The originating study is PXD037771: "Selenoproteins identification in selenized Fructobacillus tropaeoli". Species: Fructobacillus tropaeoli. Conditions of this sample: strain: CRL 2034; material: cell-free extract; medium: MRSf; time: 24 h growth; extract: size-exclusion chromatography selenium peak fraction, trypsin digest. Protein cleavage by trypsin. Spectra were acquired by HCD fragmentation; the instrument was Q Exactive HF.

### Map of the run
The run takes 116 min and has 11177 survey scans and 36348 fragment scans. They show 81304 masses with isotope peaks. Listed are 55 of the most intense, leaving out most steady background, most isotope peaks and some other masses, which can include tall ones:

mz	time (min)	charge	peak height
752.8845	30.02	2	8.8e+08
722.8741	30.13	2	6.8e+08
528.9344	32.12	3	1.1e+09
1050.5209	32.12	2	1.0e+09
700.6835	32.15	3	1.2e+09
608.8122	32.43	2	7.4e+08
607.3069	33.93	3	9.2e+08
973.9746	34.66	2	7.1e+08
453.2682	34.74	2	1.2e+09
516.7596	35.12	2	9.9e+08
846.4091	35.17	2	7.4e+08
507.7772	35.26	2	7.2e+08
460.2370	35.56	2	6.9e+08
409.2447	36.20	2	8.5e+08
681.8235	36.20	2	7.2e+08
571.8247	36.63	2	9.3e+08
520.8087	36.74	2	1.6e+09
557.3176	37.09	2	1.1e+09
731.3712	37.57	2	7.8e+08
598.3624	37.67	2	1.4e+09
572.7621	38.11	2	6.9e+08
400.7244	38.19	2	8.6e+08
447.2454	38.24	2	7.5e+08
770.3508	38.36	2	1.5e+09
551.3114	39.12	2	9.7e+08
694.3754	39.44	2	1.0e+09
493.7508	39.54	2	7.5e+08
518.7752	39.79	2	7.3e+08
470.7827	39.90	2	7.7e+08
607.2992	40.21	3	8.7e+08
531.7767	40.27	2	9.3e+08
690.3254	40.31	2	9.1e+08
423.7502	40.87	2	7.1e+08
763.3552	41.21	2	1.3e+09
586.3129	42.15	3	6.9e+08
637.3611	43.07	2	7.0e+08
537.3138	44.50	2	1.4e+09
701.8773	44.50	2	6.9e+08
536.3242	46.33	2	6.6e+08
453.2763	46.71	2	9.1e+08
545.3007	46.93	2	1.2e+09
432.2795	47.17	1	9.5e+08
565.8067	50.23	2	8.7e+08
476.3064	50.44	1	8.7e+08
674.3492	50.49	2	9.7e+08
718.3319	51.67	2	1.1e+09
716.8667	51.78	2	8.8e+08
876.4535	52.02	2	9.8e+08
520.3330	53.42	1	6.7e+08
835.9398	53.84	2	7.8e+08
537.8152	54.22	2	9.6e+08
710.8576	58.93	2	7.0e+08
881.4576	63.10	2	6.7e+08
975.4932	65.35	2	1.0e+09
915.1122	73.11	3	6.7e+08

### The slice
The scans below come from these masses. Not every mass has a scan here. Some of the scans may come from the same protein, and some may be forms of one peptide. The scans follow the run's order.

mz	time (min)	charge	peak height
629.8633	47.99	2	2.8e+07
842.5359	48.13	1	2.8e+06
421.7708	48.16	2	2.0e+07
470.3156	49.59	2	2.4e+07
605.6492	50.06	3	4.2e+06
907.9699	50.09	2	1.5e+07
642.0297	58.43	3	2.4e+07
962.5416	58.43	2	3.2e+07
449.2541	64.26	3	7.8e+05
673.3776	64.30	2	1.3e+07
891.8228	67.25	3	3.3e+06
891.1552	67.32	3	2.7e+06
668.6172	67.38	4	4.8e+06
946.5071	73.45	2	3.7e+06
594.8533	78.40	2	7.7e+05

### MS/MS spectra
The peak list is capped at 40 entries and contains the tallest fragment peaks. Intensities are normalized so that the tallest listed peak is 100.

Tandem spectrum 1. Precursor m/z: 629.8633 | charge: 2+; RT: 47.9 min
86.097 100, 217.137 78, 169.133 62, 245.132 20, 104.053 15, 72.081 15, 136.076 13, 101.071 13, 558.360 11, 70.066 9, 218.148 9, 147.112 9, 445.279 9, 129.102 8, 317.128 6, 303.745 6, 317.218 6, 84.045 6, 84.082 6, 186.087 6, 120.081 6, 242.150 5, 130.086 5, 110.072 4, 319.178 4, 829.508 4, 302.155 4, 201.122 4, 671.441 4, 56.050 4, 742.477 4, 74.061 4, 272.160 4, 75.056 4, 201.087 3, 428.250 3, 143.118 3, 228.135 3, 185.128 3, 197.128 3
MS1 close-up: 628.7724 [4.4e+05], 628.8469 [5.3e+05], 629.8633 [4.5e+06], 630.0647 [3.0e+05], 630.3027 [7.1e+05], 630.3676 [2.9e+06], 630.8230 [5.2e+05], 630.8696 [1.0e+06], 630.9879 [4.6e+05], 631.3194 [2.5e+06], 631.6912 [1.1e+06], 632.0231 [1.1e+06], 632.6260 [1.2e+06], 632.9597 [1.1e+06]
Fragment annotation: y1 +K = 147.11; y2 +A = 218.15; y3 +V = 317.22; y4 +Q = 445.28; y5 +L = 558.36; y6 +I = 671.44; y7 +A = 742.48; y8 +S = 829.51; b2 +IM = 245.13; b3 +G = 302.16; y1-H2O = 129.10; y1-NH3 = 130.09; y2-NH3 = 201.12; y4-NH3 = 428.25; a2 = 217.14; AI internal = 185.13; GQ internal = 186.09; QV internal = 228.14; LQ internal = 242.15; SAI internal = 272.16; MGQ internal = 317.13; imm V = 72.08; imm Q-NH3 = 84.05; imm K-NH3 = 84.08; imm L/I = 86.10; imm Q = 101.07; imm M = 104.05
Match: IMGQSAILQVAK (confidence 0.99)

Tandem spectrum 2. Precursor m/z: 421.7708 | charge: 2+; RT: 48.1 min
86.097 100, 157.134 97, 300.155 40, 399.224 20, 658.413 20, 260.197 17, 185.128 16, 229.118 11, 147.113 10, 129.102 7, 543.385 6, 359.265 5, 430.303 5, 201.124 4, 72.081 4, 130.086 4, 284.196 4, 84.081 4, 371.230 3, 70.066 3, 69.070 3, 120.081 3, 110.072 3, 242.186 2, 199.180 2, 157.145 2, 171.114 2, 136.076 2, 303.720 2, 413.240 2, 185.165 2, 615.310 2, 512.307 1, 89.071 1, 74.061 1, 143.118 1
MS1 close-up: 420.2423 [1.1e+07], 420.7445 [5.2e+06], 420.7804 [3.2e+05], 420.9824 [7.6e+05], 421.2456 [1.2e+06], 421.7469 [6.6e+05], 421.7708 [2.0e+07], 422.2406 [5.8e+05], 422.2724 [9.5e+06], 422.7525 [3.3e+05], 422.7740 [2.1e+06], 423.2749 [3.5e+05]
Fragment annotation: y1 +K = 147.11; y2 +I = 260.20; y3 +V = 359.27; y4 +A = 430.30; y5 +L = 543.39; y6 +D = 658.41; b2 +AI = 185.13; b3 +D = 300.16; b4 +L = 413.24; y1-H2O = 129.10; y1-NH3 = 130.09; y2-H2O = 242.19; a2 = 157.13; AV-CO internal = 143.12; AV internal = 171.11; ID-CO internal = 201.12; ID internal = 229.12; LAV internal = 284.20; DLAV internal = 399.22; imm V = 72.08; imm K-NH3 = 84.08; imm L/I = 86.10
Match: AIDLAVIK (confidence 0.99)

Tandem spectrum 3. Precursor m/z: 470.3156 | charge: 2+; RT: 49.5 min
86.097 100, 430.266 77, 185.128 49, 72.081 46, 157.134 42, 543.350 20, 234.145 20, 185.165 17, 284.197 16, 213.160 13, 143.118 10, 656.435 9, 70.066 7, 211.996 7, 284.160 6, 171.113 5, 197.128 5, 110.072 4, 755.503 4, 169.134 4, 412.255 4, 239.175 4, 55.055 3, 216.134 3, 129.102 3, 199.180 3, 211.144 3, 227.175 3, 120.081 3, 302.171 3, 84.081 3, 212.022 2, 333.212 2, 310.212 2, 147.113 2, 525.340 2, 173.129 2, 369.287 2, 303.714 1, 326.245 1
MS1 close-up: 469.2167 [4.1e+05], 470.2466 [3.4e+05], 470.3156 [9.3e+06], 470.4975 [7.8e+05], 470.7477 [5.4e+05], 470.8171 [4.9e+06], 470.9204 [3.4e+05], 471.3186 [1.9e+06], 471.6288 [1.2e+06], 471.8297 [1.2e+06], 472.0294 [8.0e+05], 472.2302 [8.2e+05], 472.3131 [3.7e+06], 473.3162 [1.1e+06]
Fragment annotation: y1 +K = 147.11; y2 +S = 234.15; y3 +V = 333.21; y4 +P = 430.27; y5 +I = 543.35; y6 +I = 656.44; y7 +V = 755.50; b2 +LA = 185.13; b3 +V = 284.20; y1-H2O = 129.10; y2-H2O = 216.13; y4-H2O = 412.26; y5-H2O = 525.34; a2 = 157.13; AV-CO internal = 143.12; PV-CO internal = 169.13; AV internal = 171.11; VI-CO internal = 185.17; PV internal = 197.13; II-CO internal = 199.18; IP internal = 211.14; VI internal = 213.16; II internal = 227.18; PVS internal = 284.16; IPV internal = 310.21; VII internal = 326.25; imm P = 70.07; imm V = 72.08; imm K-NH3 = 84.08; imm L/I = 86.10
Match: LAVIIPVSK (confidence 0.99)

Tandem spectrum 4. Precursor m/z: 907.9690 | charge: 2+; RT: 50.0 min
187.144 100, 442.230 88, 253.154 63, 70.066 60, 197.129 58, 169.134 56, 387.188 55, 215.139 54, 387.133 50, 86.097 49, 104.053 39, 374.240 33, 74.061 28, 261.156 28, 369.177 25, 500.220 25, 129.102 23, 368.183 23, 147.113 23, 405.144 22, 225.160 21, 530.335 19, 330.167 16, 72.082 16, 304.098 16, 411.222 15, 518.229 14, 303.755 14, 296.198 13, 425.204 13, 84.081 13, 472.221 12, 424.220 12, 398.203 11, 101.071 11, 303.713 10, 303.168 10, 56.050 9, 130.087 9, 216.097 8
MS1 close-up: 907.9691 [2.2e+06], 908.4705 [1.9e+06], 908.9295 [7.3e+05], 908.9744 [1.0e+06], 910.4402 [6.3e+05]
Fragment annotation: y1 +K = 147.11; y2 +N = 261.16; y3 +L = 374.24; y5 +GV = 530.34; b2 +TL = 215.14; b3 +D = 330.17; b4 +G = 387.19; b5 +M = 518.23; y1-H2O = 129.10; y1-NH3 = 130.09; b2-H2O = 197.13; b4-H2O = 369.18; b5-H2O = 500.22; a1 = 74.06; a2 = 187.14; PVV internal = 296.20; DGM internal = 304.10; PVVD internal = 411.22; imm P = 70.07; imm V = 72.08; imm K-NH3 = 84.08; imm L/I = 86.10; imm Q = 101.07; imm M = 104.05
Match: TLDGMPVVDTQQGVLNK (confidence 0.99)

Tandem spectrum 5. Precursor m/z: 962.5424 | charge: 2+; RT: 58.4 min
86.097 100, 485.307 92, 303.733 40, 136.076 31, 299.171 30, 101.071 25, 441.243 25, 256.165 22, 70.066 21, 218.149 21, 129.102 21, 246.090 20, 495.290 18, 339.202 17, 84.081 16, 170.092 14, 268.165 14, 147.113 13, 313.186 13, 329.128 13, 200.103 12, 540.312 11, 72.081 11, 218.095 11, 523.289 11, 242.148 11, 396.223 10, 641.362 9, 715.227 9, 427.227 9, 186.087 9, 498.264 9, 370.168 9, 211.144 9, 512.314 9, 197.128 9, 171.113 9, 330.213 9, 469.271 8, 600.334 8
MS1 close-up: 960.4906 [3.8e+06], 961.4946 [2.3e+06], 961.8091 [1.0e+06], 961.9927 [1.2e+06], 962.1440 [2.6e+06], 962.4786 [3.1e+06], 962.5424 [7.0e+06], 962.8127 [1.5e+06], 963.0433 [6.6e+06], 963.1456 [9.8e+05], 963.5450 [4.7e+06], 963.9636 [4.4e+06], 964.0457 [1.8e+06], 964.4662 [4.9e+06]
Fragment annotation: y1 +K = 147.11; y2 +A = 218.15; y5 +PAV = 485.31; y6 +D = 600.33; b3 +AAL = 256.17; b4 +G = 313.19; b5 +Q = 441.24; b6 +V = 540.31; b7 +T = 641.36; y1-H2O = 129.10; b6-NH3 = 523.29; a6 = 512.31; LG internal = 171.11; GQ internal = 186.09; ALG internal = 242.15; PAV internal = 268.17; LGQ internal = 299.17; PAVA internal = 339.20; imm P = 70.07; imm V = 72.08; imm K-NH3 = 84.08; imm L/I = 86.10; imm Q = 101.07
Match: AALGQVTLAVGTIEDPAVAK (confidence 0.90)

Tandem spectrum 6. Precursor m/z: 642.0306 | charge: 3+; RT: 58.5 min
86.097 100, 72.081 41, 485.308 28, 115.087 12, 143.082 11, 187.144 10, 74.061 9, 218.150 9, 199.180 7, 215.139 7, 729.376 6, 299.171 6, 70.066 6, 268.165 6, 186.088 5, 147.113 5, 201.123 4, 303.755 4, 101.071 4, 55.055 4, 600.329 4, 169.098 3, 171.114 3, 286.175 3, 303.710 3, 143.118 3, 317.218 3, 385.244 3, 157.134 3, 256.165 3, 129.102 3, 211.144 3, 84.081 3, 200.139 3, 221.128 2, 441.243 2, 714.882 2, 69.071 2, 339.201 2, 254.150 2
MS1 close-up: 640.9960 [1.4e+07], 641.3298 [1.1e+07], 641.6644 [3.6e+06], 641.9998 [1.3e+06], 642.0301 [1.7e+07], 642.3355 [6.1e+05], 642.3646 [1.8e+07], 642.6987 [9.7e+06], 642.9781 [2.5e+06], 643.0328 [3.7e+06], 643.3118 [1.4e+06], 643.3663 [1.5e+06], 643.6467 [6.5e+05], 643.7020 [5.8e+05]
The same neutral mass as scan 5, in a different charge state and at about the same time. Recurring here: scan 5's b3, b5, y1, y2, y5 and y6.
Fragment annotation: y1 +K = 147.11; y1(2+) = 74.06; y2 +A = 218.15; y3 +V = 317.22; y5 +PA = 485.31; y6 +D = 600.33; y7 +E = 729.38; b2 +AA = 143.08; b3 +L = 256.17; b5 +GQ = 441.24; y1-H2O = 129.10; y2-H2O = 200.14; y2-NH3 = 201.12; a2 = 115.09; LG-CO internal = 143.12; PA internal = 169.10; LG internal = 171.11; GQ internal = 186.09; TL-CO internal = 187.14; TL internal = 215.14; PAV internal = 268.17; TLA internal = 286.18; LGQ internal = 299.17; PAVA internal = 339.20; VTLA internal = 385.24; imm P = 70.07; imm V = 72.08; imm K-NH3 = 84.08; imm L/I = 86.10; imm Q = 101.07
Match: AALGQVTLAVGTIEDPAVAK (confidence 0.90)

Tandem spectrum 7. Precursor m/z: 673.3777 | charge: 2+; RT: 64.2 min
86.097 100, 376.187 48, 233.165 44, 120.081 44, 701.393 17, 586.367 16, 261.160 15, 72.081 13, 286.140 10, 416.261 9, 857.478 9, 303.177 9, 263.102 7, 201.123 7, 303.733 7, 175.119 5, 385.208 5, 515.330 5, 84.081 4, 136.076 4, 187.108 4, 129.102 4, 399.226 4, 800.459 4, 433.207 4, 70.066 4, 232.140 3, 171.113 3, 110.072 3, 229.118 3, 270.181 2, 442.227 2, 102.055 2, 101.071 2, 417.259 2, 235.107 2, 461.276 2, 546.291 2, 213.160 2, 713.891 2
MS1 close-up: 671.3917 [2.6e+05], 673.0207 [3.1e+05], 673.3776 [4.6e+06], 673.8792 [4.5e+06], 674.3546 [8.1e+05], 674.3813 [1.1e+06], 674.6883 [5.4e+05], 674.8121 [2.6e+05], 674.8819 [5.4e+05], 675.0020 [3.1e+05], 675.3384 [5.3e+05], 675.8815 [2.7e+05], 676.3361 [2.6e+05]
Fragment annotation: y1 +R = 175.12; y2 +G = 232.14; y3 +A = 303.18; y4 +I = 416.26; y5 +V = 515.33; y6 +A = 586.37; y7 +D = 701.39; y8 +V = 800.46; y9 +G = 857.48; b2 +LF = 261.16; b3 +D = 376.19; b5 +LG = 546.29; a2 = 233.17; LG internal = 171.11; DL-CO internal = 201.12; VI internal = 213.16; DL internal = 229.12; FD-CO internal = 235.11; FD internal = 263.10; LGV internal = 270.18; DLG internal = 286.14; DLGV internal = 385.21; DAVI internal = 399.23; FDLG internal = 433.21; imm V = 72.08; imm L/I = 86.10; imm F = 120.08
Match: LFDLGVDAVIAGR (confidence 0.99)

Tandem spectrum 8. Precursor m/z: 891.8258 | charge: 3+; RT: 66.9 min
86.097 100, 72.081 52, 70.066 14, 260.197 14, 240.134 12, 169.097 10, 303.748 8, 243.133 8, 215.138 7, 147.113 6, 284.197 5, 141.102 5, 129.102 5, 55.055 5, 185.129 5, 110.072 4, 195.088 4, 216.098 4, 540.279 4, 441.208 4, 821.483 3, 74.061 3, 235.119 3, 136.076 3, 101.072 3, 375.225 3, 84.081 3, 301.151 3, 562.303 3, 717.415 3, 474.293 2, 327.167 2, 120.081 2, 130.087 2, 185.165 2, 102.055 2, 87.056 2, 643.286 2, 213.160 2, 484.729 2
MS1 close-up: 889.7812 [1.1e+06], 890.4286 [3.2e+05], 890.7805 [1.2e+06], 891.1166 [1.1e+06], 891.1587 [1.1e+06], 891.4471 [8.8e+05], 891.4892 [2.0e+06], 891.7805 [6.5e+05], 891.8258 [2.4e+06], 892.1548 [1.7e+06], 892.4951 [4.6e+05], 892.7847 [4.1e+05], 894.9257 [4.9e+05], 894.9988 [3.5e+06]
Fragment annotation: y1 +K = 147.11; y1(2+) = 74.06; y2 +L = 260.20; y3 +D = 375.23; y4 +V = 474.29; y7 +PHL = 821.48; b2 +HG = 195.09; b6 = 643.29; y1-H2O = 129.10; y1-NH3 = 130.09; b9-H2O(2+) = 484.73; PA-CO internal = 141.10; PA internal = 169.10; LV-CO internal = 185.17; LV internal = 213.16; TL internal = 215.14; PH internal = 235.12; PAA internal = 240.13; SNV internal = 301.15; PAAS internal = 327.17; PAASN internal = 441.21; PAASNV internal = 540.28; PHLVD internal = 562.30; imm P = 70.07; imm V = 72.08; imm K-NH3 = 84.08; imm L/I = 86.10; imm N = 87.06; imm E = 102.06; imm H = 110.07; imm Y = 136.08
Match: HGLGYDETLLVPAASNVLPHLVDLK via the M+2 peak (confidence 0.70)

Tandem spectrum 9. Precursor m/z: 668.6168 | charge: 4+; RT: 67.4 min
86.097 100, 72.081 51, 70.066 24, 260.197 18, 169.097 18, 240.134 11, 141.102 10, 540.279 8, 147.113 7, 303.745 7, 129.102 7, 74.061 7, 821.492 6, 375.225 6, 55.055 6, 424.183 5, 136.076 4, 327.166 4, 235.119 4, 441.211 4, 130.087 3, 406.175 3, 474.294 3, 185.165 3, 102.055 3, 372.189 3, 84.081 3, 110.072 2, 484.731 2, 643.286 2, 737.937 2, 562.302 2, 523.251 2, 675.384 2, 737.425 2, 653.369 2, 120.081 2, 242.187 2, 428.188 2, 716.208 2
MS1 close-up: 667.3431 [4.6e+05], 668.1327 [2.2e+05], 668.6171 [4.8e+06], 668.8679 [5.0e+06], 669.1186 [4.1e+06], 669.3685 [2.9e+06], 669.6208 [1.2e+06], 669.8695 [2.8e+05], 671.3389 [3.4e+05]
Fragment annotation: y1 +K = 147.11; y1(2+) = 74.06; y2 +L = 260.20; y3 +D = 375.23; y4 +V = 474.29; y7 +PHL = 821.49; y14(2+) = 737.43; b6 = 643.29; y1-H2O = 129.10; y1-NH3 = 130.09; y2-H2O = 242.19; b8-H2O(2+) = 428.19; b9-H2O(2+) = 484.73; PA-CO internal = 141.10; PA internal = 169.10; PH internal = 235.12; PAA internal = 240.13; PAAS internal = 327.17; ASNV internal = 372.19; PAASN internal = 441.21; PAASNV internal = 540.28; PHLVD internal = 562.30; PHLVDL internal = 675.38; imm P = 70.07; imm V = 72.08; imm K-NH3 = 84.08; imm L/I = 86.10; imm E = 102.06; imm H = 110.07; imm Y = 136.08
Match: HGLGYDETLLVPAASNVLPHLVDLK (confidence 0.90)

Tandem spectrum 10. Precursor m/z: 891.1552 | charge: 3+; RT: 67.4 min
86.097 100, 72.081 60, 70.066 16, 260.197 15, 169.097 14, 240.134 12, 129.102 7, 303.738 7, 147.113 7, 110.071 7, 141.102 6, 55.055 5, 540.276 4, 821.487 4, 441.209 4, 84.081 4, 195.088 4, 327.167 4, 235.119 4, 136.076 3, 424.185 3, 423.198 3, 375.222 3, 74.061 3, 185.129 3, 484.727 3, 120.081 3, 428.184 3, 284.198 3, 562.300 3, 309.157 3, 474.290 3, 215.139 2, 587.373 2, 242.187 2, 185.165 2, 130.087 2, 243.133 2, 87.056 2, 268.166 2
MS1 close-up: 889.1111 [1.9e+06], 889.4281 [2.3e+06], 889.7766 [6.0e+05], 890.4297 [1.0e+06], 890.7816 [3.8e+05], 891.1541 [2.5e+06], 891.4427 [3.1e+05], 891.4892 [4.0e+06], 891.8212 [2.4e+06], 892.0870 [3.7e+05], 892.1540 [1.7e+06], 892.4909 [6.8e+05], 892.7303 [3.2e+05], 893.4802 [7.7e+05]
Same neutral mass as scan 9, at another charge and at about the same time. Shared peaks include that scan's y1, y1(2+), y2, y3, y4 and y7.
Fragment annotation: y1 +K = 147.11; y1(2+) = 74.06; y2 +L = 260.20; y3 +D = 375.22; y4 +V = 474.29; y5 +L = 587.37; y7 +PH = 821.49; b2 +HG = 195.09; y1-H2O = 129.10; y1-NH3 = 130.09; y2-H2O = 242.19; b8-H2O(2+) = 428.18; b9-H2O(2+) = 484.73; PA-CO internal = 141.10; PA internal = 169.10; TL internal = 215.14; PH internal = 235.12; PAA internal = 240.13; VPA internal = 268.17; PAAS internal = 327.17; PAASN internal = 441.21; PAASNV internal = 540.28; PHLVD internal = 562.30; imm P = 70.07; imm V = 72.08; imm K-NH3 = 84.08; imm L/I = 86.10; imm N = 87.06; imm H = 110.07; imm Y = 136.08
Match: HGLGYDETLLVPAASNVLPHLVDLK (confidence 0.90)

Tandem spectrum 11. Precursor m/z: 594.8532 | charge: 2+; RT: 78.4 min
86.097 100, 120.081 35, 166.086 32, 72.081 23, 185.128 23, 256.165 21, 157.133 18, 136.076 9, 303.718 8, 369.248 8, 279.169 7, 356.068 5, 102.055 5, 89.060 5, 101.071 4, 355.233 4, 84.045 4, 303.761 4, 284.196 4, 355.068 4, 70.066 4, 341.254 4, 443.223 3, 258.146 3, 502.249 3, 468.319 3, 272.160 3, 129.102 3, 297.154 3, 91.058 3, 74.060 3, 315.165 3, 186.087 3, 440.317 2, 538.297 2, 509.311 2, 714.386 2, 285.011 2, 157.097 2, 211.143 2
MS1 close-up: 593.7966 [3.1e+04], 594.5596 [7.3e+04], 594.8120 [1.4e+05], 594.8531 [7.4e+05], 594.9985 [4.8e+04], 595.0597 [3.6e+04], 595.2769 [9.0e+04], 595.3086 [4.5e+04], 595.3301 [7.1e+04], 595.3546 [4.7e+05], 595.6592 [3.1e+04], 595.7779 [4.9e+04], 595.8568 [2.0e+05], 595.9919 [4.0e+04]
Fragment annotation: y1 +F = 166.09; y2 +L = 279.17; b2 +AL = 185.13; b3 +A = 256.17; b4 +L = 369.25; b5 +V = 468.32; a2 = 157.13; a4 = 341.25; VG-CO internal = 129.10; VG internal = 157.10; GAG internal = 186.09; VSA internal = 258.15; SAL internal = 272.16; ALV internal = 284.20; AGVS internal = 315.17; imm V = 72.08; imm L/I = 86.10; imm F = 120.08
Match: ALALVGAGVSALF (confidence 0.99)

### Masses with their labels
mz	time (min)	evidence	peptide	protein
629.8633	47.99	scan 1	IMGQSAILQVAK	Phage capsid-like C-terminal domain-containing protein (A0A3F3HBW3)
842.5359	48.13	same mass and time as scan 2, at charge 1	AIDLAVIK	Phage capsid-like C-terminal domain-containing protein (A0A3F3HBW3)
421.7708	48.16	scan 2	AIDLAVIK	Phage capsid-like C-terminal domain-containing protein (A0A3F3HBW3)
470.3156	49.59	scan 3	LAVIIPVSK	Phage capsid-like C-terminal domain-containing protein (A0A3F3HBW3)
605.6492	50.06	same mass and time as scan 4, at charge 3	TLDGMPVVDTQQGVLNK	Phage capsid-like C-terminal domain-containing protein (A0A3F3HBW3)
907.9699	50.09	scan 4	TLDGMPVVDTQQGVLNK	Phage capsid-like C-terminal domain-containing protein (A0A3F3HBW3)
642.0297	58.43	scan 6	AALGQVTLAVGTIEDPAVAK	IMP dehydrogenase/GMP reductase (GuaB) (A0ABM9MRT8)
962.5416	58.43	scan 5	AALGQVTLAVGTIEDPAVAK	IMP dehydrogenase/GMP reductase (GuaB) (A0ABM9MRT8)
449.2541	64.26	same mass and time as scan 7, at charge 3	LFDLGVDAVIAGR	IMP dehydrogenase/GMP reductase (GuaB) (A0ABM9MRT8)
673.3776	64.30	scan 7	LFDLGVDAVIAGR	IMP dehydrogenase/GMP reductase (GuaB) (A0ABM9MRT8)
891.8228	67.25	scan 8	HGLGYDETLLVPAASNVLPHLVDLK via the M+2 peak (uncertain)	IMP dehydrogenase/GMP reductase (GuaB) (A0ABM9MRT8), if the peptide is right
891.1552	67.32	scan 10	HGLGYDETLLVPAASNVLPHLVDLK	IMP dehydrogenase/GMP reductase (GuaB) (A0ABM9MRT8)
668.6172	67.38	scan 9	HGLGYDETLLVPAASNVLPHLVDLK	IMP dehydrogenase/GMP reductase (GuaB) (A0ABM9MRT8)
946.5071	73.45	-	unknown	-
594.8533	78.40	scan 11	ALALVGAGVSALF	IMP dehydrogenase/GMP reductase (GuaB) (A0ABM9MRT8)

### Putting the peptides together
- Scans 1, 2, 3 and 4: 4 peptides of Phage capsid-like C-terminal domain-containing protein (FTRO_0130200, A0A3F3HBW3). These scans cover residues 28-39, 86-94, 119-126 and 205-221 of its 327 residues.
- Scans 5, 6, 7, 9, 10 and 11: 4 peptides of IMP dehydrogenase/GMP reductase (GuaB) (R53137_KAKDMLNK_00532, A0ABM9MRT8). These scans cover residues 8-32, 124-136, 156-175 and 177-189 of its 319 residues. Scan 8 may belong here too.